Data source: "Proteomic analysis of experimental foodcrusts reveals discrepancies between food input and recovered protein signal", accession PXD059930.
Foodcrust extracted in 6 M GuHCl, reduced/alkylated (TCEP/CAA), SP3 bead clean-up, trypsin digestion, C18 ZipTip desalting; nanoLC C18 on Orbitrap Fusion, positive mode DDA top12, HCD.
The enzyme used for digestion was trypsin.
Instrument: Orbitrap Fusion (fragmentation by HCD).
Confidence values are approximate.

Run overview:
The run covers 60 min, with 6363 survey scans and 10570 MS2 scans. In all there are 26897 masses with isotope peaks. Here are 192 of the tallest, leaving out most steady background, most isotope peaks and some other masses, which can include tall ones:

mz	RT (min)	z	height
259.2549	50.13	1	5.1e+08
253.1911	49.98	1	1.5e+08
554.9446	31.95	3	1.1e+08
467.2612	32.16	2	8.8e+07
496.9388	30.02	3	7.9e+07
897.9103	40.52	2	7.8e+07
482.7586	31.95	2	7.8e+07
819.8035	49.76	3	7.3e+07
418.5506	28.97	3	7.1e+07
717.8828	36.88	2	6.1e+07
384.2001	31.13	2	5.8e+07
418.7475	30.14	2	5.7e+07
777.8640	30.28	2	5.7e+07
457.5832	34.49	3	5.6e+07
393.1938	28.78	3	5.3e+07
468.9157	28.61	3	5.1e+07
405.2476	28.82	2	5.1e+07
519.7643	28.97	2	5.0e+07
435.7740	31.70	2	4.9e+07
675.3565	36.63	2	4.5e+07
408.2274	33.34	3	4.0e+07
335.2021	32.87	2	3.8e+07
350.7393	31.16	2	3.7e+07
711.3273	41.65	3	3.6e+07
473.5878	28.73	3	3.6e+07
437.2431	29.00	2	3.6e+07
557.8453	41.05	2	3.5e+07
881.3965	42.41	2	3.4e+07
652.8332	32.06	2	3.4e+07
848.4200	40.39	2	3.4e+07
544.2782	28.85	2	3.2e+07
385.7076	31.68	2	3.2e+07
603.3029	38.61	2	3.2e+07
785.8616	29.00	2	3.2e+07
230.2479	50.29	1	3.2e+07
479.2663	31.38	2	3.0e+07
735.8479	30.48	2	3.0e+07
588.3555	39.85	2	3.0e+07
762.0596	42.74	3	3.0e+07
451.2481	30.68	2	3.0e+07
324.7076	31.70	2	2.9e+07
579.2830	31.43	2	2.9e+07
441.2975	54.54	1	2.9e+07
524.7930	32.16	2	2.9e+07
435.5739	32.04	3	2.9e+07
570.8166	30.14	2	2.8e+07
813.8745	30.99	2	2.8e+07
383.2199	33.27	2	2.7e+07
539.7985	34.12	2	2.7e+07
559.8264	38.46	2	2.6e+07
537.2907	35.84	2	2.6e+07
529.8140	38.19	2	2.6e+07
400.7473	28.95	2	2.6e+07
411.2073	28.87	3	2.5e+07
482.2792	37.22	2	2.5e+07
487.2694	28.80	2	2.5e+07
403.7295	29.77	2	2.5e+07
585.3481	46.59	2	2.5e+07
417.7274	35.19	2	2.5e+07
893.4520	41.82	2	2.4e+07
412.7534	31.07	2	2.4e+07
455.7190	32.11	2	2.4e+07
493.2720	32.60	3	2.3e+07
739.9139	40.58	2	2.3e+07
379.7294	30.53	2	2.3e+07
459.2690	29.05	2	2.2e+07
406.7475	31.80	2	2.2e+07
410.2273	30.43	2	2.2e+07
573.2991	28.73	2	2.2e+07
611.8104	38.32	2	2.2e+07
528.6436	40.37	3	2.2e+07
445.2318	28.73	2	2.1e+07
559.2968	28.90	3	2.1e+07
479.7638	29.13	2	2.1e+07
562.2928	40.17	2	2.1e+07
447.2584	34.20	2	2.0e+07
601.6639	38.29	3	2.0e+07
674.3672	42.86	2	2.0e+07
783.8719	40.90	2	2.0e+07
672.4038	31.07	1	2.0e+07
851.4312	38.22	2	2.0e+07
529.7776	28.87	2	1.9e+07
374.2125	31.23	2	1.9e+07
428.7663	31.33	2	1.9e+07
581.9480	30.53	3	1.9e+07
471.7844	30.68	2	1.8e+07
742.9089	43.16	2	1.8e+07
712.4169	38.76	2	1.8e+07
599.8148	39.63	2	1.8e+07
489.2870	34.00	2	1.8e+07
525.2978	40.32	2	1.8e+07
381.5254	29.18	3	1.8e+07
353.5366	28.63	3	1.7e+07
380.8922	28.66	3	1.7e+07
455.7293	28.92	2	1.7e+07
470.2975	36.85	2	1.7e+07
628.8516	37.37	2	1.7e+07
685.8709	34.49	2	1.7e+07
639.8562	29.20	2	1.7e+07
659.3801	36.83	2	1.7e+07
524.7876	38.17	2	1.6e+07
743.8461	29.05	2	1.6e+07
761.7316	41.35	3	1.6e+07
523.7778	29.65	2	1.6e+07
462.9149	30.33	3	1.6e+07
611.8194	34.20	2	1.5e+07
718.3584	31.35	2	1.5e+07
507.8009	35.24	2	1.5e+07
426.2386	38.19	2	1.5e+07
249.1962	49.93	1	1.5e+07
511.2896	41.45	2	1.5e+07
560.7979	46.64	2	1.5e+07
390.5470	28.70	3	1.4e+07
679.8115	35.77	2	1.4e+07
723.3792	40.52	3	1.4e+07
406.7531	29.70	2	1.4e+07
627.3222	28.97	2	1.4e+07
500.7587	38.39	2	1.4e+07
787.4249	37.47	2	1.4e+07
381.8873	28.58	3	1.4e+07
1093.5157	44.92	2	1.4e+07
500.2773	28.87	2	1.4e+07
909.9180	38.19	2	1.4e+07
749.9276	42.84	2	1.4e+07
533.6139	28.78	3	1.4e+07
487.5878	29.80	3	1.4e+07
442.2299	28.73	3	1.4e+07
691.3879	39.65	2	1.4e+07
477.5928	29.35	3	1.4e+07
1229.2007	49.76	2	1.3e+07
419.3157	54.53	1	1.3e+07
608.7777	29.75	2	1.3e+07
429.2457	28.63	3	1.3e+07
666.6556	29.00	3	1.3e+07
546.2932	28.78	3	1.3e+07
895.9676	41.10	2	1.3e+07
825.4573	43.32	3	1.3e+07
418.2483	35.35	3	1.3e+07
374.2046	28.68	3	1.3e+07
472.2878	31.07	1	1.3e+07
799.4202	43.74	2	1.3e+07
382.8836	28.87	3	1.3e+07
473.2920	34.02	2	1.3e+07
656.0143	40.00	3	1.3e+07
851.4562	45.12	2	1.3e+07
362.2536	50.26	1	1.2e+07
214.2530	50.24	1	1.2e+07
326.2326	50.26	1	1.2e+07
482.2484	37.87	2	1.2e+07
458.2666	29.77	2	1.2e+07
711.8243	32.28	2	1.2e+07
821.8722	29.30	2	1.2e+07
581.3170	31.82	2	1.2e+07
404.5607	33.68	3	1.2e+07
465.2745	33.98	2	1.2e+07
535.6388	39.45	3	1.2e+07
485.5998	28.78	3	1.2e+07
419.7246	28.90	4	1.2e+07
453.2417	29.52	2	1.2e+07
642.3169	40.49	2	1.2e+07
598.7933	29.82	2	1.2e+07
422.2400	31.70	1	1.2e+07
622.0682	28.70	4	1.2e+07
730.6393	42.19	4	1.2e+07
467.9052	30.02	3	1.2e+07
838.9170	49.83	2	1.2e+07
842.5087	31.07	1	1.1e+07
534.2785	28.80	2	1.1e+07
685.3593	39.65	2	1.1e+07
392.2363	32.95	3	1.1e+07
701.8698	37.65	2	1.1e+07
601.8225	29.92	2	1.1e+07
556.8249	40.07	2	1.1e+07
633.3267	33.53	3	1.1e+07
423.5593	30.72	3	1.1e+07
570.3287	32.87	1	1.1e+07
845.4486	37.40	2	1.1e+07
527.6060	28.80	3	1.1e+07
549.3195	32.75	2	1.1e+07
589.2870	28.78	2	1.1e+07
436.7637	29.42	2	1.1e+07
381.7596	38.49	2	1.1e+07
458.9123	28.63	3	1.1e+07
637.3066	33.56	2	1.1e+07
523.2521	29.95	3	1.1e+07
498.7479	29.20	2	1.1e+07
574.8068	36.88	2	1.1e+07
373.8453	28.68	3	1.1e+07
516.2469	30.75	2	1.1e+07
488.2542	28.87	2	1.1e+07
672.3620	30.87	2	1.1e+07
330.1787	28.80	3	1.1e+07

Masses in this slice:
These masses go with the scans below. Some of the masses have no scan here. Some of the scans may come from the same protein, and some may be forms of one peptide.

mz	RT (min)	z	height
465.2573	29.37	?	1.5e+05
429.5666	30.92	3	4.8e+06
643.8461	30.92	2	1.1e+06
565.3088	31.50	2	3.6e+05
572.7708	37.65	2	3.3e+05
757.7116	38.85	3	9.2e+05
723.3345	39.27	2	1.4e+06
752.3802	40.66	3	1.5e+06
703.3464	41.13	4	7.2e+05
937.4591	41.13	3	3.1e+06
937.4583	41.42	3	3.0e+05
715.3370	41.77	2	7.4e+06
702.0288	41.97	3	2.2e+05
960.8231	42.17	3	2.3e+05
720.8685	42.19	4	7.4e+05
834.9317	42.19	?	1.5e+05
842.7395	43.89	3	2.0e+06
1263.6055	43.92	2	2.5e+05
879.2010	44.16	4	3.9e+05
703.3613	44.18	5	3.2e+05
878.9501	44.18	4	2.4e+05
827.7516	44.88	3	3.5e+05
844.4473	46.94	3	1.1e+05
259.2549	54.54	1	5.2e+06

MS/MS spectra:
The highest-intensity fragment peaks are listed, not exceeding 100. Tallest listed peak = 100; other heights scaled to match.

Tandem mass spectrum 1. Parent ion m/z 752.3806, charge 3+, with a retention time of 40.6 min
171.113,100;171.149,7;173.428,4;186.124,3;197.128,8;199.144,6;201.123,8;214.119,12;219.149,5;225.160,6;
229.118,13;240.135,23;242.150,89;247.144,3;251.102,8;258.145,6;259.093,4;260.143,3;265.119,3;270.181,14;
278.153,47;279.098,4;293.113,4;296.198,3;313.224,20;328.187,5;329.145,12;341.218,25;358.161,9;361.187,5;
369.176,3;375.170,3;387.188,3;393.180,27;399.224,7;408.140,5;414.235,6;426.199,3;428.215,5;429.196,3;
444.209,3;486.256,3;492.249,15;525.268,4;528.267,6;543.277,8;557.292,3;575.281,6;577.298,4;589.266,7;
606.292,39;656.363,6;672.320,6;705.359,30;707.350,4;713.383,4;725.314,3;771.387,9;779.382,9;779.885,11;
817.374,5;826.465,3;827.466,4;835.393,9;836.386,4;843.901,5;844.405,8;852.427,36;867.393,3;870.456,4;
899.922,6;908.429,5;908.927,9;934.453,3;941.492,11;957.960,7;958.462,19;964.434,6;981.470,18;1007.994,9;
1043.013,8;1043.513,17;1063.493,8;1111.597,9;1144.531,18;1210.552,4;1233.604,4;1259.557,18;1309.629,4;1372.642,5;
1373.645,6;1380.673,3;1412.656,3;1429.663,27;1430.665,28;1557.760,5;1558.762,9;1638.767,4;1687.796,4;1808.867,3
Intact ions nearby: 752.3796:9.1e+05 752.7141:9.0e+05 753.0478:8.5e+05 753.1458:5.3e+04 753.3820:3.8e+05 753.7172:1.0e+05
Shortlist:
  AVAVVEEKGLDYEFVNVDMK (0.99)
Source protein: glutathione transferase (BVRB_8g201810, A0A0J8E0F9)
Assigned peaks:
b(2) 171.113
internal VV-CO 171.149
internal KG 186.124
internal VV 199.144
internal VE-CO 201.123
internal VN 214.119
internal FV-CO 219.149
internal VE 229.118
internal EK-H2O 240.135
b(3) 242.150
internal FV 247.144
internal DY-CO 251.102
internal EK 258.145
internal EE 259.093
y(2)-H2O 260.143
internal YE-CO 265.119
internal VAV 270.181
y(2) 278.153
internal DY 279.098
internal YE 293.113
a(4) 313.224
internal VVE 328.187
internal NVD 329.145
b(4) 341.218
internal VEE 358.161
internal FVN 361.187
internal EEK-H2O 369.176
y(3)-H2O 375.170
internal EEK 387.188
y(3) 393.180
internal AVVE 399.224
internal DYE 408.140
internal KGLD 414.235
internal VNVD 428.215
internal EEKG 444.209
internal VEEK 486.256
y(4) 492.249
y(5)-NH3 589.266
y(5) 606.292
y(6) 705.359
y(13)++ 779.382
y(13)++ isotope 779.885
b(8) 826.465
b(8) isotope 827.466
y(7)-NH3 835.393
y(14)++ 843.901
y(14)++ isotope 844.405
y(7) 852.427
y(15)-NH3++ 899.922
y(15)++ 908.429
y(15)++ isotope 908.927
y(16)++ 957.960
y(8) 981.470
y(18)++ 1043.013
y(18)++ isotope 1043.513
b(11) 1111.597
y(9) 1144.531
y(10) 1259.557
y(11) 1372.642
y(11) isotope 1373.645
y(12) 1429.663
y(12) isotope 1430.665
y(13) 1557.760
y(13) isotope 1558.762

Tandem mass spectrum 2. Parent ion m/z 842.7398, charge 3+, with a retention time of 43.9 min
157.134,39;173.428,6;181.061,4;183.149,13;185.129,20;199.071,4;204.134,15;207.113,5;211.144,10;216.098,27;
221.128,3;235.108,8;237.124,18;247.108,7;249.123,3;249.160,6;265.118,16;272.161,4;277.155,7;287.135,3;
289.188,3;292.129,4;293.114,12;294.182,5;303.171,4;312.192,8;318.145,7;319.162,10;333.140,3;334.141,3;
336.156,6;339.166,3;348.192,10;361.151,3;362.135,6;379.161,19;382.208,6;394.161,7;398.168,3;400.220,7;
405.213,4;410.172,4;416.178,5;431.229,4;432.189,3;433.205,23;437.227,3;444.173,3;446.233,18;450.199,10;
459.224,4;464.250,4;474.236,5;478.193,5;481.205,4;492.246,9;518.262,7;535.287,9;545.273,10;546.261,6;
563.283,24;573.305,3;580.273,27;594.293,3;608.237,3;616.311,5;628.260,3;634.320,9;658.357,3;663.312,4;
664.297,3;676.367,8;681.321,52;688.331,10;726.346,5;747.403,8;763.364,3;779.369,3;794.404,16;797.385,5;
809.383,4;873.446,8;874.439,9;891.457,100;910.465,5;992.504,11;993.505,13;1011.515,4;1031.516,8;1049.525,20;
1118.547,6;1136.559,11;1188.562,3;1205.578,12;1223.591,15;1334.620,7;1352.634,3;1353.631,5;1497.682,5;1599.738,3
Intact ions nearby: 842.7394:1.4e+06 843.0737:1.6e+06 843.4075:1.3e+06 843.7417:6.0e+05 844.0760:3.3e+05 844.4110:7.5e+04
Shortlist:
  AISQYIAYTYESSGTPLTFNDGK (0.99)
Source protein: glutathione transferase (BVRB_8g201810, A0A0J8E0F9)
Assigned peaks:
a(2) 157.134
internal PL-CO 183.149
b(2) 185.129
y(2) 204.134
internal AY-CO 207.113
internal PL 211.144
internal SQ 216.098
internal TF-CO 221.128
internal AY 235.108
internal YT-CO 237.124
internal YT-H2O 247.108
internal TF 249.123
internal YI-CO 249.160
internal YT 265.118
b(3) 272.161
internal YI 277.155
internal QY 292.129
internal YE 293.114
internal TPL-H2O 294.182
internal TPL 312.192
internal AYT-H2O 318.145
y(3) 319.162
internal SSGT 333.140
internal AYT 336.156
internal YIA 348.192
internal SQY-H2O 361.151
internal SQY 379.161
b(4)-H2O 382.208
internal TYE 394.161
b(4) 400.220
internal QYI 405.213
y(4)-NH3 416.178
y(4) 433.205
y(8)-H2O++ 437.227
y(8)++ 446.233
internal TFND 478.193
internal ISQY 492.246
a(5) 535.287
b(5)-H2O 545.273
b(5)-NH3 546.261
b(5) 563.283
internal PLTFN 573.305
y(5) 580.273
b(6)-H2O 658.357
y(6)-H2O 663.312
y(6)-NH3 664.297
b(6) 676.367
y(6) 681.321
internal PLTFND 688.331
b(7) 747.403
y(7) 794.404
y(8)-H2O 873.446
y(8)-NH3 874.439
y(8) 891.457
b(8) 910.465
y(9) 992.504
b(9)-H2O 993.505
b(9) 1011.515
y(10)-H2O 1031.516
y(10) 1049.525
y(11)-H2O 1118.547
y(11) 1136.559
y(12)-H2O 1205.578
y(12) 1223.591
y(13)-H2O 1334.620
y(13) 1352.634
y(14)-H2O 1497.682

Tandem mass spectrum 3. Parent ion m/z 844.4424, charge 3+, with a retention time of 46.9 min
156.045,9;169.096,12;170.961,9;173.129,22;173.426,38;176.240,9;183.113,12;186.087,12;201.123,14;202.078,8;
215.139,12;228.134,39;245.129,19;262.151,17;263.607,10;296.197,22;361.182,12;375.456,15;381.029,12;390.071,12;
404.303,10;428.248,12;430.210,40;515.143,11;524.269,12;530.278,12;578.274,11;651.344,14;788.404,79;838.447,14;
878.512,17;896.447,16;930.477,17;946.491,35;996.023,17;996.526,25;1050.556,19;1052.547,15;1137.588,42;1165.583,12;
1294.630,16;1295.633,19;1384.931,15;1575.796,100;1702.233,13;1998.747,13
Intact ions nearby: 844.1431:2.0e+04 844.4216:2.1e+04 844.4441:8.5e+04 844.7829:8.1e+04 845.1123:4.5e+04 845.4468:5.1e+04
Shortlist:
  ISLNPFGQVPALEDGDVKLFESR (0.90)
Source protein: glutathione transferase (BVRB_8g201810, A0A0J8E0F9)
Assigned peaks:
internal PA 169.096
a(2) 173.129
b(2)-H2O 183.113
internal GQ 186.087
b(2) 201.123
internal LN 228.134
internal PF 245.129
y(2) 262.151
b(3)-H2O 296.197
b(4) 428.248
internal PFGQ 430.210
y(5) 651.344
y(14)++ 788.404
p-H2O+++ 838.447
y(7) 878.512
y(17)++ 930.477
y(9) 1050.556
y(19)++ 1052.547
y(10) 1165.583
y(11) 1294.630
y(11) isotope 1295.633
y(14) 1575.796

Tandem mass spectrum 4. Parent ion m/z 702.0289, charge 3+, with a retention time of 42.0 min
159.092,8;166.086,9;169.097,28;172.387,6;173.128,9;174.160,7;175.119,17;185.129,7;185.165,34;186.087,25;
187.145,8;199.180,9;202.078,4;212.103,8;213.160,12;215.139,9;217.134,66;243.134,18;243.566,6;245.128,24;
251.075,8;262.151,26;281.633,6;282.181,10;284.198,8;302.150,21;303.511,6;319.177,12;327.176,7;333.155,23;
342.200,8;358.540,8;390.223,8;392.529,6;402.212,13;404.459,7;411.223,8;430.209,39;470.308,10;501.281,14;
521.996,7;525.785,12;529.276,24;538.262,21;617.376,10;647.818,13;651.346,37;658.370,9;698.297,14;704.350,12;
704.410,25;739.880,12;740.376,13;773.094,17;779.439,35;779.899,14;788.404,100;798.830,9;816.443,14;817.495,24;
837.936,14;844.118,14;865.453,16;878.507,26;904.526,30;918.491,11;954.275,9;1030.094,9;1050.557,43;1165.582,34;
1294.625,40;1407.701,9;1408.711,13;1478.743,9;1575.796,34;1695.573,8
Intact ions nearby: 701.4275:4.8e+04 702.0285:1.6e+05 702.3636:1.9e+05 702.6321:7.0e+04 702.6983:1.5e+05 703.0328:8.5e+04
Against scan 3, this peptide measures about 427.24 Da lighter. Shared peaks include that scan's y(2), y(5), y(7), y(9), y(10), y(11), y(14) and y(14)++.
Shortlist:
  PFGQVPALEDGDVKLFESR (0.99)
Source protein: glutathione transferase (BVRB_8g201810, A0A0J8E0F9)
Assigned peaks:
internal PA 169.097
y(1) 175.119
internal AL 185.129
internal GQ 186.087
internal LE-CO 215.139
a(2) 217.134
internal LE 243.134
b(2) 245.128
y(2) 262.151
internal PAL 282.181
b(3) 302.150
internal FGQ 333.155
y(6)++ 390.223
a(4) 402.212
internal PALE 411.223
b(4) 430.209
a(5) 501.281
y(9)++ 525.785
b(5) 529.276
y(4) 538.262
y(11)++ 647.818
y(5) 651.346
y(12)++ 704.350
y(13)++ 739.880
y(13)++ isotope 740.376
y(6) 779.439
y(14)-NH3++ 779.899
y(14)++ 788.404
y(15)++ 837.936
y(7) 878.507
y(9) 1050.557
y(10) 1165.582
y(11) 1294.625
y(12) 1407.701
y(12) isotope 1408.711
y(13) 1478.743
y(14) 1575.796

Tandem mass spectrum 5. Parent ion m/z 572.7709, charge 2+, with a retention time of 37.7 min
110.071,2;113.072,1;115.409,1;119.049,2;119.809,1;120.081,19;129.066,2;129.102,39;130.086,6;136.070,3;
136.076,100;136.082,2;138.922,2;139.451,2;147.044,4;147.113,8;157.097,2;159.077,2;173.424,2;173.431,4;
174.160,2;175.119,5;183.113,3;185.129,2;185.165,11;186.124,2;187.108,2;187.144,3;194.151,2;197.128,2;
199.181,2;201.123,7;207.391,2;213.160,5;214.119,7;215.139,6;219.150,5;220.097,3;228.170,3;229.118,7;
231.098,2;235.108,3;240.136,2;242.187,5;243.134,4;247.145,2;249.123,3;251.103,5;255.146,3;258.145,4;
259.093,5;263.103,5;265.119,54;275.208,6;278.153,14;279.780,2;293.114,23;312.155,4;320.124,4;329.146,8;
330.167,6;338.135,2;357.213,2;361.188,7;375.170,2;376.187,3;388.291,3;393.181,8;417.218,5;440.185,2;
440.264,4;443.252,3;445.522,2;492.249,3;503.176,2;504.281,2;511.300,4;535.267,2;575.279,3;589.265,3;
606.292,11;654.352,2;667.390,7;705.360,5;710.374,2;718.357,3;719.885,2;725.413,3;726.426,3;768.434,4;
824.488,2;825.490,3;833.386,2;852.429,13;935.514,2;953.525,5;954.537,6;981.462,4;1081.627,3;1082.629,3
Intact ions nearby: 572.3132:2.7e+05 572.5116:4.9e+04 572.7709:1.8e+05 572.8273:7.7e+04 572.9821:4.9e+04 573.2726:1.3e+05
Against scan 1, the neutral mass is about 1110.59 Da lighter. Recurring here: that scan's y(2), y(3), y(4), y(5), y(6), y(7) and y(8).
Shortlist:
  YEFVNVDMK (0.99)
Source protein: glutathione transferase (BVRB_8g201810, A0A0J8E0F9)
Assigned peaks:
immonium F 120.081
y(1)-H2O 129.102
y(1)-NH3 130.086
immonium Y 136.076
y(1) 147.113
internal VN-CO 186.124
internal VN 214.119
internal FV-CO 219.150
internal FV 247.145
a(2) 265.119
y(2) 278.153
b(2) 293.114
internal NVD 329.146
internal FVN 361.188
y(3)-H2O 375.170
internal EFV 376.187
y(3) 393.181
b(3) 440.185
y(4) 492.249
y(5)-NH3 589.265
y(5) 606.292
y(6) 705.360
y(7) 852.429
y(8) 981.462

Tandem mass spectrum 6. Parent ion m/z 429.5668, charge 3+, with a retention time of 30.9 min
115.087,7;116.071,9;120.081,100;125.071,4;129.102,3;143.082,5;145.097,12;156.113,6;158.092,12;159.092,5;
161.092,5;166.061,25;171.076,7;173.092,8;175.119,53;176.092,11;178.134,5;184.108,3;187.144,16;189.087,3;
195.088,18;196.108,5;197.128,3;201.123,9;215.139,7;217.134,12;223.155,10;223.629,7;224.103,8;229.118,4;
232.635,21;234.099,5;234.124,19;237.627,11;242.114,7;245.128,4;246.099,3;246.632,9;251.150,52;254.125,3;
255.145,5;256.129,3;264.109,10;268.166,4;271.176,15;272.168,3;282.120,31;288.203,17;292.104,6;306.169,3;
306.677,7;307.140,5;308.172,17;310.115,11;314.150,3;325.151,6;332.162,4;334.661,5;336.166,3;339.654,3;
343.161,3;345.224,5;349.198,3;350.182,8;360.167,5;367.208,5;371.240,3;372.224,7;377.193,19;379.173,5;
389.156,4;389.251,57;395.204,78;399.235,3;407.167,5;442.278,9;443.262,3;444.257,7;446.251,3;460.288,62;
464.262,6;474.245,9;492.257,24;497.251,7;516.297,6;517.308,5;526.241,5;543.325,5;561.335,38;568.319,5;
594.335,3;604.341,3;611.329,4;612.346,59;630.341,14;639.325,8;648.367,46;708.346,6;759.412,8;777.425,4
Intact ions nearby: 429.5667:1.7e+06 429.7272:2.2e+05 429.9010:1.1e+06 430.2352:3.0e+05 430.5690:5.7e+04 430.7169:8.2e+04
Shortlist:
  IHGSPFSTATLR (0.99)
Source protein: glutathione transferase (BVRB_8g201810, A0A0J8E0F9)
Assigned peaks:
immonium F 120.081
internal TA-CO 145.097
y(1)-NH3 158.092
internal ST-CO 161.092
internal ST-H2O 171.076
internal TA 173.092
y(1) 175.119
internal TL-CO 187.144
internal ST 189.087
internal HG 195.088
internal TL-H2O 197.128
internal TL 215.139
internal PF-CO 217.134
a(2) 223.155
internal GSP-H2O 224.103
b(5)-H2O++ 237.627
internal GSP 242.114
internal PF 245.128
b(5)++ 246.632
b(2) 251.150
internal HGS-H2O 264.109
y(2)-NH3 271.176
y(5)-H2O++ 272.168
internal HGS 282.120
y(2) 288.203
b(3) 308.172
internal SPF-H2O 314.150
internal SPF 332.162
a(4) 367.208
y(3)-H2O 371.240
y(3)-NH3 372.224
b(4)-H2O 377.193
internal HGSP 379.173
y(3) 389.251
b(4) 395.204
y(4)-H2O 442.278
y(4)-NH3 443.262
y(4) 460.288
a(5) 464.262
b(5)-H2O 474.245
b(5) 492.257
y(5)-H2O 543.325
y(5) 561.335
a(6) 611.329
b(6) 639.325
y(6) 648.367
b(7)-H2O 708.346
y(7)-H2O 777.425

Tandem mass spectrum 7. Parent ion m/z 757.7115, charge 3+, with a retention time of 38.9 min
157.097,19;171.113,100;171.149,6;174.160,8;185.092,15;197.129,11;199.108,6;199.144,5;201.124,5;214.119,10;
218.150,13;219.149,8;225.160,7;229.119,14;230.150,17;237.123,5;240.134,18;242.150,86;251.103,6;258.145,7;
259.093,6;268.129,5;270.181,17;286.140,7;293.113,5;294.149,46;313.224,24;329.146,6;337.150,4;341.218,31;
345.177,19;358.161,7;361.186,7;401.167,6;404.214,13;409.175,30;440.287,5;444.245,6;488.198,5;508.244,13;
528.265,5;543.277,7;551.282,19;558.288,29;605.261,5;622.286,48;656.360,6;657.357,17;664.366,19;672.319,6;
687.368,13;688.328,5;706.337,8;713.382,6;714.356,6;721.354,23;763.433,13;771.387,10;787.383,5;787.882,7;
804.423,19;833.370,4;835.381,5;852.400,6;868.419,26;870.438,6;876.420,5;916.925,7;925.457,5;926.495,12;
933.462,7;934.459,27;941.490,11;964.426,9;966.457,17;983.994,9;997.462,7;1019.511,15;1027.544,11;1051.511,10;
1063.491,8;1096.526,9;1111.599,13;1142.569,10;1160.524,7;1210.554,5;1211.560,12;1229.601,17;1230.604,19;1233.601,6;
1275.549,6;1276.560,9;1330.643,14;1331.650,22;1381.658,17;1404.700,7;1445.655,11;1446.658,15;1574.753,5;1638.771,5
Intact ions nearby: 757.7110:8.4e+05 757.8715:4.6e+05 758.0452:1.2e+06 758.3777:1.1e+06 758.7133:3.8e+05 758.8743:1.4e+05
Relative to scan 1, this peptide measures about 15.99 Da heavier. Recurring here: that scan's b(2), b(3), b(4) and b(11). Moved by the same mass: that scan's y(2) to 294.149, y(3) to 409.175, y(4) to 508.244, y(5) to 622.286, y(6) to 721.354.
Shortlist:
  AVAVVEEKGLDYEFVNVDM(ox)K (0.99)
Source protein: glutathione transferase (BVRB_8g201810, A0A0J8E0F9)
Assigned peaks:
b(2) 171.113
y(2)-CH4SO 230.150
b(3) 242.150
internal VAV 270.181
internal GLD 286.140
y(2) 294.149
a(4) 313.224
internal NVD 329.146
b(4) 341.218
y(3)-CH4SO 345.177
internal VEE 358.161
internal FVN 361.186
y(3) 409.175
b(5) 440.287
y(4)-CH4SO 444.245
y(4) 508.244
y(5)-CH4SO 558.288
y(5)-NH3 605.261
y(5) 622.286
y(6)-CH4SO 657.357
y(6) 721.354
y(13)++ 787.383
y(13)++ isotope 787.882
y(7)-CH4SO 804.423
y(7) 868.419
y(8)-CH4SO 933.462
y(8) 997.462
y(9)-CH4SO 1096.526
b(11) 1111.599
y(9) 1160.524
y(10)-CH4SO 1211.560
y(10) 1275.549
y(12)-CH4SO 1381.658
y(12) 1445.655
y(12) isotope 1446.658

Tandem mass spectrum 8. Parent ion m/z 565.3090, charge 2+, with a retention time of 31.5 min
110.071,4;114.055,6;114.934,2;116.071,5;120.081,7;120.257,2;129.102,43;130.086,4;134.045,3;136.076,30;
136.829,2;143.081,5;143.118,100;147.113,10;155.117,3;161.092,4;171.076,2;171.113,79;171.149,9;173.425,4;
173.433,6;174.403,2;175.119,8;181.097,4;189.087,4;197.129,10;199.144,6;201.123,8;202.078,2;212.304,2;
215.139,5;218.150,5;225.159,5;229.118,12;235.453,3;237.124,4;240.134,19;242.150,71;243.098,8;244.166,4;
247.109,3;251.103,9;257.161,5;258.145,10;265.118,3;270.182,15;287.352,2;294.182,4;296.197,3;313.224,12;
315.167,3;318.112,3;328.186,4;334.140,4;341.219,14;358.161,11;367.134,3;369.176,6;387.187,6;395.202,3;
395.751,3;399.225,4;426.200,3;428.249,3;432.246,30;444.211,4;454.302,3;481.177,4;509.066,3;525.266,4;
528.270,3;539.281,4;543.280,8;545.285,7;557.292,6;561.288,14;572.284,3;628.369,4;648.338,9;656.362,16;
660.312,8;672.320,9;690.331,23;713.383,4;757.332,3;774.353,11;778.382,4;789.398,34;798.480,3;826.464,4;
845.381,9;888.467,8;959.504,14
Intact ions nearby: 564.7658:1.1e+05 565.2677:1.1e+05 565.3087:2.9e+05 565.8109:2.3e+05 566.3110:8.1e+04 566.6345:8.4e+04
Compared with scan 1, the neutral mass is about 1125.52 Da lighter. Recurring here: that scan's b(2), b(3), b(4) and b(8). Moved by the same mass, divided by the ion's charge: scan 1's y(10) to 134.045 (y(1) here), y(13) to 432.246 (y(4) here), y(16)++ to 395.202 (y(7)++ here).
Shortlist:
  AVAVVEEKGLD (0.99)
Source protein: glutathione transferase (BVRB_8g201810, A0A0J8E0F9)
Assigned peaks:
y(1) 134.045
a(2) 143.118
b(2) 171.113
internal VV-CO 171.149
internal VV 199.144
y(2)-H2O 229.118
internal EK-H2O 240.134
b(3) 242.150
internal EK 258.145
internal VAV 270.182
a(4) 313.224
internal EKG 315.167
internal VVE 328.186
b(4) 341.219
internal VEE 358.161
internal EEK-H2O 369.176
internal EEK 387.187
y(7)++ 395.202
internal AVVE 399.225
internal EKGL 428.249
y(4) 432.246
internal EEKG 444.211
y(5)-H2O 543.280
y(5) 561.288
y(6)-H2O 672.320
y(6) 690.331
y(7) 789.398
b(8) 826.464
y(8) 888.467
y(9) 959.504

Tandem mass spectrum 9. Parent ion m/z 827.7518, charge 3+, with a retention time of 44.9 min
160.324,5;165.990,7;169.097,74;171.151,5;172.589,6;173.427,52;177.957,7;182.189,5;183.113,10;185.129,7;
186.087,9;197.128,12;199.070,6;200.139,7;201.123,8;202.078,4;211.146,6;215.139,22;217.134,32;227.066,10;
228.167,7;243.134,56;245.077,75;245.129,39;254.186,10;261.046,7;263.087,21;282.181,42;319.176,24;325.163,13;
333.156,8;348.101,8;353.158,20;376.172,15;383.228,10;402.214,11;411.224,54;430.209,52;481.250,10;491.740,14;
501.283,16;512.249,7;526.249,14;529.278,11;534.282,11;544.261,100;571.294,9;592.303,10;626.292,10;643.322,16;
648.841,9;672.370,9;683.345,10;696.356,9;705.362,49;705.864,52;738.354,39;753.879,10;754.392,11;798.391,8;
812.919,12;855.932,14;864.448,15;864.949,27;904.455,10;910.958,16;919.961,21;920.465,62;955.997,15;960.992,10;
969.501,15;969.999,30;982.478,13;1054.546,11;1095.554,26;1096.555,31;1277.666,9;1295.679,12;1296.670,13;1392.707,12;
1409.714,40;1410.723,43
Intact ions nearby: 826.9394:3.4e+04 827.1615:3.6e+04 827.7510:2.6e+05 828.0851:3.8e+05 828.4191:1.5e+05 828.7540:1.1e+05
Shortlist:
  SGAHKQEPFISLNPFGQVPALED (0.99)
Source protein: glutathione transferase (BVRB_8g201810, A0A0J8E0F9)
Assigned peaks:
y(2)-H2O 245.077
y(2) 263.087
internal PAL 282.181
a(4) 325.163
internal FGQ 333.156
b(4) 353.158
y(3) 376.172
internal PALE 411.224
internal PFGQ 430.209
b(5) 481.250
b(9)++ 491.740
y(5)-H2O 526.249
internal PFGQV 529.278
y(5) 544.261
y(6) 643.322
internal PFISLN 672.370
b(13)-H2O++ 696.356
b(13)++ 705.362
b(13)++ isotope 705.864
b(7) 738.354
b(14)++ 753.879
b(16)++ 855.932
b(17)-H2O++ 910.958
b(17)++ 919.961
b(18)-NH3++ 960.992
b(18)++ 969.501
b(18)++ isotope 969.999
b(9) 982.478
b(10) 1095.554
b(10) isotope 1096.555
b(12)-H2O 1277.666
b(12) 1295.679
b(13)-NH3 1392.707
b(13) 1409.714
b(13) isotope 1410.723

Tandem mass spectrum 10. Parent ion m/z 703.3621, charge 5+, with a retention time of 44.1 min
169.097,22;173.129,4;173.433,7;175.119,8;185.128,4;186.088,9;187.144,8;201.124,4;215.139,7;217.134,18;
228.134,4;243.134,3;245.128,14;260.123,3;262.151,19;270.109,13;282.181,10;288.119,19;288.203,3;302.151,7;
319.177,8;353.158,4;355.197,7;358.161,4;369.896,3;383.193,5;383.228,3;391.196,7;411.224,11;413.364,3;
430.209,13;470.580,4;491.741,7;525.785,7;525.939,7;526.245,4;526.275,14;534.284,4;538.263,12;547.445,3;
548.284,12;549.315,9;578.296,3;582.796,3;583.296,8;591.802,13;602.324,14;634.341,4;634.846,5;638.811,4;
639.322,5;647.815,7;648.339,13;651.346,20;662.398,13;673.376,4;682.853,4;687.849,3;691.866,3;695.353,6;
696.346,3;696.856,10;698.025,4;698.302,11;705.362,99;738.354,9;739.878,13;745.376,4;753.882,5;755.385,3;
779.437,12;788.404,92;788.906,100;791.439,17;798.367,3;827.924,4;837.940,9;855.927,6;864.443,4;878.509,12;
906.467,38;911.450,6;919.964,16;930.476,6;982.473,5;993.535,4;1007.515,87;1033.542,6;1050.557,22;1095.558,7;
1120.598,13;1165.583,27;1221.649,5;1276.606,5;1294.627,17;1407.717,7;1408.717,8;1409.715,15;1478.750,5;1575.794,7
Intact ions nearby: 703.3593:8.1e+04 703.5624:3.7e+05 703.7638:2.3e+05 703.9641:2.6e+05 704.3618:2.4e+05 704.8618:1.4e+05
Compared with scan 3, this peptide measures about 981.47 Da heavier. Recurring here: scan 3's y(5), y(7), y(9), y(10), y(11), y(14), y(14)++ and y(17)++. Shifted by that mass: scan 3's b(4) to 1409.715 (b(13) here).
Shortlist:
  SGAHKQEPFISLNPFGQVPALEDGDVKLFESR (0.99)
Source protein: glutathione transferase (BVRB_8g201810, A0A0J8E0F9)
Assigned peaks:
internal PA 169.097
internal IS-CO 173.129
y(1) 175.119
internal AL 185.128
internal GQ 186.088
internal IS 201.124
internal LE-CO 215.139
internal PF-CO 217.134
internal LN 228.134
internal LE 243.134
internal PF 245.128
y(2) 262.151
internal PAL 282.181
internal PFG 302.151
b(4) 353.158
internal LED 358.161
y(3) 391.196
internal PALE 411.224
internal PFGQ 430.209
b(13)+++ 470.580
b(9)++ 491.741
y(9)++ 525.785
y(14)+++ 525.939
y(4) 538.263
b(10)++ 548.284
b(11)-H2O++ 582.796
y(10)++ 583.296
b(11)++ 591.802
y(11)-H2O++ 638.811
y(11)++ 647.815
b(12)++ 648.339
y(5) 651.346
y(12)-H2O++ 695.353
b(13)-NH3++ 696.856
b(13)++ 705.362
b(7) 738.354
y(13)++ 739.878
b(14)-NH3++ 745.376
b(14)++ 753.882
y(6) 779.437
y(14)++ 788.404
y(14)++ isotope 788.906
y(15)++ 837.940
b(16)++ 855.927
y(7) 878.509
b(17)-NH3++ 911.450
b(17)++ 919.964
y(17)++ 930.476
b(9) 982.473
y(8) 993.535
y(9) 1050.557
b(10) 1095.558
y(10) 1165.583
y(11)-H2O 1276.606
y(11) 1294.627
y(12) 1407.717
y(12) isotope 1408.717
b(13) 1409.715
y(13) 1478.750
y(14) 1575.794

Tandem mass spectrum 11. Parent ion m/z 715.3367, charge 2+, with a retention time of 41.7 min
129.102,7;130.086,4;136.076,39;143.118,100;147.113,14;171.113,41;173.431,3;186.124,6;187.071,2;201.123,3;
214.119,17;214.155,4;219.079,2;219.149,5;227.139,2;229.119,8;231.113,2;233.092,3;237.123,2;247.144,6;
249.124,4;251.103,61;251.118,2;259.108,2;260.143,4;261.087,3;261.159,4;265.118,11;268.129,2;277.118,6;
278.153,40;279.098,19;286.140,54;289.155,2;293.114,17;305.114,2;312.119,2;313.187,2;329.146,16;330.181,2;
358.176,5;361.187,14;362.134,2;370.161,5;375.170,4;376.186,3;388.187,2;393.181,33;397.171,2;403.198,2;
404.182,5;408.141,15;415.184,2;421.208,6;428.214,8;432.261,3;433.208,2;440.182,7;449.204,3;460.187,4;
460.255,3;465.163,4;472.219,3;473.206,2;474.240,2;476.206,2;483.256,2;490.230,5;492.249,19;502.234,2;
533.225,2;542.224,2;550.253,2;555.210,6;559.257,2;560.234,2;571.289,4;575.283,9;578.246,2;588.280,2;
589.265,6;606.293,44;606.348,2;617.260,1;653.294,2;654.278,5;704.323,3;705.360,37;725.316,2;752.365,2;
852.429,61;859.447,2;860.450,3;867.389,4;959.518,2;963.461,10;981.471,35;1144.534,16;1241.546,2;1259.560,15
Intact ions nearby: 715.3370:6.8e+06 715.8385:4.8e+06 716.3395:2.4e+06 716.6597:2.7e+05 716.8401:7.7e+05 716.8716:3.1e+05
Compared with scan 5, the neutral mass is about 285.13 Da heavier. Recurring here: that scan's y(1), y(2), y(3), y(4), y(5), y(6), y(7) and y(8). Moved by the same mass: scan 5's b(2) to 578.246 (b(5) here), b(3) to 725.316 (b(6) here).
Shortlist:
  GLDYEFVNVDMK (0.99)
Source protein: glutathione transferase (BVRB_8g201810, A0A0J8E0F9)
Assigned peaks:
y(1)-H2O 129.102
y(1)-NH3 130.086
immonium Y 136.076
a(2) 143.118
y(1) 147.113
b(2) 171.113
internal VN-CO 186.124
internal LD-CO 201.123
internal VN 214.119
internal FV-CO 219.149
internal LD 229.119
internal FV 247.144
internal EF-CO 249.124
internal DY-CO 251.103
internal EF-H2O 259.108
y(2)-H2O 260.143
internal YE-CO 265.118
b(3)-H2O 268.129
internal EF 277.118
y(2) 278.153
internal DY 279.098
b(3) 286.140
internal YE 293.114
internal VNV 313.187
internal NVD 329.146
internal EFV-H2O 358.176
internal FVN 361.187
y(3)-H2O 375.170
internal EFV 376.186
y(3) 393.181
internal DYE 408.141
a(4) 421.208
internal VNVD 428.214
internal YEF 440.182
b(4) 449.204
internal NVDM 460.187
internal FVNV 460.255
y(4)-H2O 474.240
internal EFVN 490.230
y(4) 492.249
a(5) 550.253
internal DYEF 555.210
b(5)-H2O 560.234
b(5) 578.246
y(5)-H2O 588.280
y(5)-NH3 589.265
y(5) 606.293
y(6) 705.360
b(6) 725.316
y(7) 852.429
y(8)-H2O 963.461
y(8) 981.471
y(9) 1144.534
y(10)-H2O 1241.546
y(10) 1259.560

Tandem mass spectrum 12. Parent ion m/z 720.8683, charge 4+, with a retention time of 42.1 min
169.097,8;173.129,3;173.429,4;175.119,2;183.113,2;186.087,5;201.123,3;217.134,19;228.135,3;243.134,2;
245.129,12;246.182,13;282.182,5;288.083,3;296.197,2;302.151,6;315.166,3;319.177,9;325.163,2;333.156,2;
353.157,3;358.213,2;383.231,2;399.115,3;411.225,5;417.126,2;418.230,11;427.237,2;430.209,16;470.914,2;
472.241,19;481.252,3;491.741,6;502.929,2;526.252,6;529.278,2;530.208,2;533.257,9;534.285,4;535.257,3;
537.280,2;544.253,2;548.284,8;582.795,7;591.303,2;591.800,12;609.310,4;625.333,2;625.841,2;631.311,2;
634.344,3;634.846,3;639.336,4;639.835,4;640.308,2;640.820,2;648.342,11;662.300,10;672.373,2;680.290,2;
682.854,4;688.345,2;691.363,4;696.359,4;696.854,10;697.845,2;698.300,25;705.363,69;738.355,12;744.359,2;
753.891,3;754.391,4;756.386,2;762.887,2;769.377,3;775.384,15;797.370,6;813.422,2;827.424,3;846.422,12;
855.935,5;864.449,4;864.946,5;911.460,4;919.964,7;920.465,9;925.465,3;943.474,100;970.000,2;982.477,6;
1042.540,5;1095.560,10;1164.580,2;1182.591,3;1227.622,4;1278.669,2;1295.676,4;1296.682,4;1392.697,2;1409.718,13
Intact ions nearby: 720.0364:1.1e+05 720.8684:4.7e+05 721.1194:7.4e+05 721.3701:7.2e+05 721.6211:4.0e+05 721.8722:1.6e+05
Relative to scan 9, the neutral mass is about 399.21 Da heavier. Shared peaks include that scan's b(9)++, b(10), b(12), b(13), b(13)++, b(14)++, b(16)++ and b(17)++. Moved by the same mass: scan 9's y(2) to 662.300 (y(6) here), y(3) to 775.384 (y(7) here), y(5) to 943.474 (y(9) here), y(6) to 1042.540 (y(10) here).
Shortlist:
  SGAHKQEPFISLNPFGQVPALEDGDVK (0.99)
Source protein: glutathione transferase (BVRB_8g201810, A0A0J8E0F9)
Assigned peaks:
internal PA 169.097
internal IS-CO 173.129
internal IS-H2O 183.113
internal GQ 186.087
internal IS 201.123
internal PF-CO 217.134
internal LN 228.135
internal LE 243.134
internal PF 245.129
y(2) 246.182
internal PAL 282.182
internal DGD 288.083
internal PFG 302.151
internal SLN 315.166
a(4) 325.163
internal FGQ 333.156
b(4) 353.157
internal PFI 358.213
internal PALE 411.225
internal EDGD 417.126
y(4) 418.230
internal PFGQ 430.209
y(9)++ 472.241
b(5) 481.252
b(9)++ 491.741
b(14)+++ 502.929
internal PALED 526.252
internal PFGQV 529.278
y(5) 533.257
b(10)++ 548.284
b(11)-H2O++ 582.795
b(6)-H2O 591.303
b(11)++ 591.800
b(6) 609.310
b(12)-H2O++ 639.336
b(12)-NH3++ 639.835
b(12)++ 648.342
y(6) 662.300
internal PFISLN 672.373
b(13)-H2O++ 696.359
b(13)-NH3++ 696.854
b(13)++ 705.363
b(7) 738.355
b(14)++ 753.891
b(14)++ isotope 754.391
y(7) 775.384
b(15)++ 827.424
y(8) 846.422
b(16)++ 855.935
b(17)++ 919.964
b(17)++ isotope 920.465
y(9)-H2O 925.465
y(9) 943.474
b(9) 982.477
y(10) 1042.540
b(10) 1095.560
b(11)-H2O 1164.580
b(11) 1182.591
y(12) 1227.622
b(12) 1295.676
b(12) isotope 1296.682
b(13)-NH3 1392.697
b(13) 1409.718

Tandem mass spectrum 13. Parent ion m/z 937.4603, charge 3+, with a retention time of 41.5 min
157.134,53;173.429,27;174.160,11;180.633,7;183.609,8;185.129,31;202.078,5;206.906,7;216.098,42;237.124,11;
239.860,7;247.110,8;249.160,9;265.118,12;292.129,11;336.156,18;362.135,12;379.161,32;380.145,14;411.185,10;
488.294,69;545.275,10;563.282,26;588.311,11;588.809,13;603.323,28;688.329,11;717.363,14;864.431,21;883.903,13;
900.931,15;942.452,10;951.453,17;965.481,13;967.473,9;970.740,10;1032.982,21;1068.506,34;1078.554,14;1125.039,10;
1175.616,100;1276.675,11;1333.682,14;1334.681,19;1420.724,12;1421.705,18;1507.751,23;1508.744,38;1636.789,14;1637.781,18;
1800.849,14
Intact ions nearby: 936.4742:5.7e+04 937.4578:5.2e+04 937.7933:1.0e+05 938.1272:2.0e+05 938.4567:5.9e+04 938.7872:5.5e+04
Against scan 2, the neutral mass is about 284.16 Da heavier. Recurring here: scan 2's b(2) and b(5). Moved by the same mass: that scan's y(2) to 488.294 (y(4) here), y(3) to 603.323 (y(5) here), y(4) to 717.363 (y(6) here), y(5) to 864.431 (y(7) here), y(6) to 965.481 (y(8) here).
Shortlist:
  AISQYIAYTYESSGTPLTFNDGKQR (0.99)
Source protein: glutathione transferase (BVRB_8g201810, A0A0J8E0F9)
Assigned peaks:
a(2) 157.134
b(2) 185.129
internal SQ 216.098
internal YT-CO 237.124
internal YT-H2O 247.110
internal YT 265.118
internal QY 292.129
internal AYT 336.156
internal YES-H2O 362.135
internal SQY 379.161
internal YES 380.145
y(4) 488.294
b(5)-H2O 545.275
b(5) 563.282
y(10)++ 588.311
y(10)++ isotope 588.809
y(5) 603.323
internal PLTFND 688.329
y(6) 717.363
y(7) 864.431
y(17)-NH3++ 942.452
y(8) 965.481
y(9) 1078.554
y(10) 1175.616
y(11) 1276.675
y(12) 1333.682
y(12) isotope 1334.681
y(13) 1420.724
y(14) 1507.751
y(14) isotope 1508.744
y(15) 1636.789
y(15) isotope 1637.781

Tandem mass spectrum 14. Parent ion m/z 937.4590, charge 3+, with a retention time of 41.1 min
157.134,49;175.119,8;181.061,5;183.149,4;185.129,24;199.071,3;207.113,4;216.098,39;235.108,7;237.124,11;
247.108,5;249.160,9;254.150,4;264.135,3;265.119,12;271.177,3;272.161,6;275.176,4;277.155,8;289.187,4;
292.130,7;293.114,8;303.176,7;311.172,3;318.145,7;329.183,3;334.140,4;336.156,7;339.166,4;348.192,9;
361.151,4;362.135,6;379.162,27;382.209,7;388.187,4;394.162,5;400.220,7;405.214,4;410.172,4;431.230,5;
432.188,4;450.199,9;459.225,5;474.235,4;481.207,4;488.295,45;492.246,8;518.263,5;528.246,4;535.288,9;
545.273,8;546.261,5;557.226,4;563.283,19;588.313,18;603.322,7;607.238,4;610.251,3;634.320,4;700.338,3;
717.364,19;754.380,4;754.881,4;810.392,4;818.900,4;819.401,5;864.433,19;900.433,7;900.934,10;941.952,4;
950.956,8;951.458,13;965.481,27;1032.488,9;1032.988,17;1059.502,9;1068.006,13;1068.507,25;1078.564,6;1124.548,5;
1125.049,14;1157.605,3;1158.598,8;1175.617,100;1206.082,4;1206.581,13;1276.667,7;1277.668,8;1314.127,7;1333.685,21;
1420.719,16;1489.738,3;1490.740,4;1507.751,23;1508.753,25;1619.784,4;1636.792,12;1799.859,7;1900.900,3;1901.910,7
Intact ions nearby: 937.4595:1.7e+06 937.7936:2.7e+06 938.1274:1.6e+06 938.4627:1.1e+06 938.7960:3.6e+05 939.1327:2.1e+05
Same precursor as scan 13 and at about the same time. Recurring here: scan 13's y(9), y(10), y(10)++, y(11), y(12), y(13), y(14) and y(15).
Shortlist:
  AISQYIAYTYESSGTPLTFNDGKQR (0.99)
Source protein: glutathione transferase (BVRB_8g201810, A0A0J8E0F9)
Assigned peaks:
a(2) 157.134
y(1) 175.119
b(2) 185.129
internal AY-CO 207.113
internal SQ 216.098
internal AY 235.108
internal YT-CO 237.124
internal YT-H2O 247.108
internal YI-CO 249.160
b(3)-H2O 254.150
internal QY-CO 264.135
internal YT 265.119
b(3) 272.161
internal YI 277.155
internal QY 292.130
internal YE 293.114
y(2) 303.176
internal ISQ-H2O 311.172
internal AYT-H2O 318.145
internal ISQ 329.183
internal AYT 336.156
internal YIA 348.192
internal SQY-H2O 361.151
internal SQY 379.162
b(4)-H2O 382.209
internal TYE 394.162
b(4) 400.220
internal QYI 405.214
y(8)-H2O++ 474.235
y(4) 488.295
internal ISQY 492.246
a(5) 535.288
b(5)-H2O 545.273
b(5)-NH3 546.261
internal YTYE 557.226
b(5) 563.283
y(10)++ 588.313
y(5) 603.322
y(6)-NH3 700.338
y(6) 717.364
y(14)++ 754.380
y(14)++ isotope 754.881
y(15)-NH3++ 810.392
y(15)++ 818.900
y(15)++ isotope 819.401
y(7) 864.433
y(16)++ 900.433
y(16)++ isotope 900.934
y(17)-H2O++ 941.952
y(17)++ 950.956
y(17)++ isotope 951.458
y(8) 965.481
y(18)++ 1032.488
y(18)++ isotope 1032.988
y(19)-NH3++ 1059.502
y(19)++ 1068.006
y(19)++ isotope 1068.507
y(9) 1078.564
y(20)++ 1124.548
y(10)-H2O 1157.605
y(10)-NH3 1158.598
y(10) 1175.617
y(21)++ 1206.082
y(11) 1276.667
y(11) isotope 1277.668
y(12) 1333.685
y(13) 1420.719
y(14)-H2O 1489.738
y(14)-H2O isotope 1490.740
y(14) 1507.751
y(14) isotope 1508.753
y(15) 1636.792
y(16) 1799.859
y(17) 1900.900
y(17) isotope 1901.910

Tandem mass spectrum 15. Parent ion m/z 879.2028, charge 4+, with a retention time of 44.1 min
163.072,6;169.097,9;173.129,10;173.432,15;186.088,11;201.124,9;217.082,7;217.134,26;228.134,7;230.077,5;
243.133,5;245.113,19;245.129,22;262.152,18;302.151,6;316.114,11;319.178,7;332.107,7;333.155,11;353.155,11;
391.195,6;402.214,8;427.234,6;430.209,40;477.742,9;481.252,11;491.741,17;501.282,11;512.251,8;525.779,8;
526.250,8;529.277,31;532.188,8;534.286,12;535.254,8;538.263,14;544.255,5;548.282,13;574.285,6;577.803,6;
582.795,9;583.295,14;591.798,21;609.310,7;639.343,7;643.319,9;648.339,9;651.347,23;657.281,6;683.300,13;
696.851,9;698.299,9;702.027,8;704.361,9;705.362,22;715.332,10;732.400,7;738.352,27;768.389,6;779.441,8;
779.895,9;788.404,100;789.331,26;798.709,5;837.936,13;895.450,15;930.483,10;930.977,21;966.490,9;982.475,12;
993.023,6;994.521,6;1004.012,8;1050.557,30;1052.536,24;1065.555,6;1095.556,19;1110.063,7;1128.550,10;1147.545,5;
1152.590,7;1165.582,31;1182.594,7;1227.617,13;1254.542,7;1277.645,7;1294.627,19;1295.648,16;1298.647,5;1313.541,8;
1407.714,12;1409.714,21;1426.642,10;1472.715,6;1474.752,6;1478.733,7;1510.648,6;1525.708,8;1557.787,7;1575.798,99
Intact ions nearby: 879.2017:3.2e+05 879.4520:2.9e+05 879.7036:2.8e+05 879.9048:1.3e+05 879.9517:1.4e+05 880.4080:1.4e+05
Shortlist:
  SGAHKQEPFISLNPFGQVPALEDGDVKLFESR selected as M+1 (0.99)
Source protein: glutathione transferase (BVRB_8g201810, A0A0J8E0F9)
Assigned peaks:
internal PA 169.097
internal IS-CO 173.129
internal GQ 186.088
internal IS 201.124
internal ES 217.082
internal PF-CO 217.134
internal LN 228.134
internal LE 243.133
internal PF 245.129
y(2) 262.152
internal PFG 302.151
internal FGQ 333.155
b(4) 353.155
y(3) 391.195
internal PFGQ 430.209
b(5) 481.252
b(9)++ 491.741
y(9)++ 525.779
internal PALED 526.250
internal PFGQV 529.277
y(4) 538.263
b(10)++ 548.282
y(10)-H2O++ 574.285
b(11)-H2O++ 582.795
y(10)++ 583.295
b(11)++ 591.798
b(6) 609.310
b(12)-H2O++ 639.343
b(12)++ 648.339
y(5) 651.347
b(13)-NH3++ 696.851
y(19)+++ 702.027
y(12)++ 704.361
b(13)++ 705.362
b(7) 738.352
y(6) 779.441
y(14)-NH3++ 779.895
y(14)++ 788.404
y(15)++ 837.936
y(17)++ 930.483
y(17)++ isotope 930.977
b(9) 982.475
y(18)++ 1004.012
y(9) 1050.557
y(19)++ 1052.536
b(10) 1095.556
y(10) 1165.582
b(11) 1182.594
y(11) 1294.627
y(12) 1407.714
b(13) 1409.714
y(13) 1478.733
y(14)-H2O 1557.787
y(14) 1575.798

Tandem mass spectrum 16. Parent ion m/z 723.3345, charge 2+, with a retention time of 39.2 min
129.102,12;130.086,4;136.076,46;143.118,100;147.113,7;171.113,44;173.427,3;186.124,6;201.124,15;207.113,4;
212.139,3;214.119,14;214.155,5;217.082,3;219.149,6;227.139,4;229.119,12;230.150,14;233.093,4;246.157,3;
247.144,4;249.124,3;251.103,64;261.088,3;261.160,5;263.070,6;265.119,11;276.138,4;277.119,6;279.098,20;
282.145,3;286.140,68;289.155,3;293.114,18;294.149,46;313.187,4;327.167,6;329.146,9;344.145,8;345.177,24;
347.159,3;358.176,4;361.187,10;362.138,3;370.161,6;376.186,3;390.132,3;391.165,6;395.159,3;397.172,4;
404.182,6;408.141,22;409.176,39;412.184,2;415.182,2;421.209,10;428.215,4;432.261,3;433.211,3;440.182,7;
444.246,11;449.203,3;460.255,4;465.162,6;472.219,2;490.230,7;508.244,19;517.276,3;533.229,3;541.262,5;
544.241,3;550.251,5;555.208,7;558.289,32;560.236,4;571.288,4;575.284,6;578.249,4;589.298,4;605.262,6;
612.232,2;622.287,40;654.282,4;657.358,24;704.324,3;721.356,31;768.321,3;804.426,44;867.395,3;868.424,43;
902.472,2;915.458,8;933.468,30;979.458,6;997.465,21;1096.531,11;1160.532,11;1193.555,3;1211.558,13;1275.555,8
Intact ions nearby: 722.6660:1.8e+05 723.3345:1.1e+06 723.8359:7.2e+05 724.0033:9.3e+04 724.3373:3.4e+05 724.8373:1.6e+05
Against scan 11, this peptide measures about 16.00 Da heavier. Shared peaks include that scan's b(2), b(3), b(4), b(5) and y(1). Moved by the same mass: that scan's y(2) to 294.149, y(3) to 409.176, y(4) to 508.244, y(5) to 622.287, y(6) to 721.356.
Shortlist:
  GLDYEFVNVDM(ox)K (0.99)
Source protein: glutathione transferase (BVRB_8g201810, A0A0J8E0F9)
Assigned peaks:
y(1)-H2O 129.102
y(1)-NH3 130.086
immonium Y 136.076
a(2) 143.118
y(1) 147.113
b(2) 171.113
internal VN-CO 186.124
internal LD-CO 201.124
internal VN 214.119
internal FV-CO 219.149
internal LD 229.119
y(2)-CH4SO 230.150
internal FV 247.144
internal DY-CO 251.103
internal DM(ox) 263.070
internal YE-CO 265.119
y(2)-H2O 276.138
y(2)-NH3 277.119
internal DY 279.098
b(3) 286.140
internal YE 293.114
y(2) 294.149
internal VNV 313.187
internal NVD 329.146
y(3)-CH4SO 345.177
internal EFV-H2O 358.176
internal FVN 361.187
internal VDM(ox) 362.138
internal EFV 376.186
internal DYE-H2O 390.132
y(3)-H2O 391.165
internal DYE 408.141
y(3) 409.176
a(4) 421.209
internal VNVD 428.215
internal YEF 440.182
y(4)-CH4SO 444.246
b(4) 449.203
internal FVNV 460.255
y(4)-H2O 490.230
y(4) 508.244
a(5) 550.251
internal DYEF 555.208
y(5)-CH4SO 558.289
b(5)-H2O 560.236
b(5) 578.249
y(5)-NH3 605.262
y(5) 622.287
y(6)-CH4SO 657.358
y(6)-NH3 704.324
y(6) 721.356
y(7)-CH4SO 804.426
y(7) 868.424
y(8)-CH4SO 933.468
y(8)-H2O 979.458
y(8) 997.465
y(9)-CH4SO 1096.531
y(9) 1160.532
y(10)-CH4SO 1211.558
y(10) 1275.555

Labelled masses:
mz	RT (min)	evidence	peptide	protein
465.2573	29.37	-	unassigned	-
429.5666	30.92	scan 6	IHGSPFSTATLR	glutathione transferase (A0A0J8E0F9)
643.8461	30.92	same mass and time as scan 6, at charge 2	IHGSPFSTATLR	glutathione transferase (A0A0J8E0F9)
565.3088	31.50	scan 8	AVAVVEEKGLD	glutathione transferase (A0A0J8E0F9)
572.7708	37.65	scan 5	YEFVNVDMK	glutathione transferase (A0A0J8E0F9)
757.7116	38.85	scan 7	AVAVVEEKGLDYEFVNVDM(ox)K	glutathione transferase (A0A0J8E0F9)
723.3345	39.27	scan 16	GLDYEFVNVDM(ox)K	glutathione transferase (A0A0J8E0F9)
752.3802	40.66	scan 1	AVAVVEEKGLDYEFVNVDMK	glutathione transferase (A0A0J8E0F9)
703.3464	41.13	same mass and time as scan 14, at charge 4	AISQYIAYTYESSGTPLTFNDGKQR	glutathione transferase (A0A0J8E0F9)
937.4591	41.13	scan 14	AISQYIAYTYESSGTPLTFNDGKQR	glutathione transferase (A0A0J8E0F9)
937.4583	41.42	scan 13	AISQYIAYTYESSGTPLTFNDGKQR	glutathione transferase (A0A0J8E0F9)
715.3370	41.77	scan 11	GLDYEFVNVDMK	glutathione transferase (A0A0J8E0F9)
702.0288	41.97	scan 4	PFGQVPALEDGDVKLFESR	glutathione transferase (A0A0J8E0F9)
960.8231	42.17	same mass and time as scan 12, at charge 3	SGAHKQEPFISLNPFGQVPALEDGDVK	glutathione transferase (A0A0J8E0F9)
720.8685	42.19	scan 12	SGAHKQEPFISLNPFGQVPALEDGDVK	glutathione transferase (A0A0J8E0F9)
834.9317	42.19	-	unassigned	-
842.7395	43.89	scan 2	AISQYIAYTYESSGTPLTFNDGK	glutathione transferase (A0A0J8E0F9)
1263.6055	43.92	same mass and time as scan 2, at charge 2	AISQYIAYTYESSGTPLTFNDGK	glutathione transferase (A0A0J8E0F9)
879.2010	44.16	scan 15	SGAHKQEPFISLNPFGQVPALEDGDVKLFESR selected as M+1	glutathione transferase (A0A0J8E0F9)
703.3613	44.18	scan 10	SGAHKQEPFISLNPFGQVPALEDGDVKLFESR	glutathione transferase (A0A0J8E0F9)
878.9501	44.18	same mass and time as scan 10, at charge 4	SGAHKQEPFISLNPFGQVPALEDGDVKLFESR	glutathione transferase (A0A0J8E0F9)
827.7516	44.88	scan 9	SGAHKQEPFISLNPFGQVPALED	glutathione transferase (A0A0J8E0F9)
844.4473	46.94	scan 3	ISLNPFGQVPALEDGDVKLFESR	glutathione transferase (A0A0J8E0F9)
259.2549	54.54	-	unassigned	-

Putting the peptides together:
- Scans 1, 2, 3, 4, 5, 6, 7, 8, 9, 10, 11, 12, 13, 14, 15 and 16: 12 peptides of glutathione transferase (BVRB_8g201810, A0A0J8E0F9). These scans cover residues 5-93 of its 214 residues.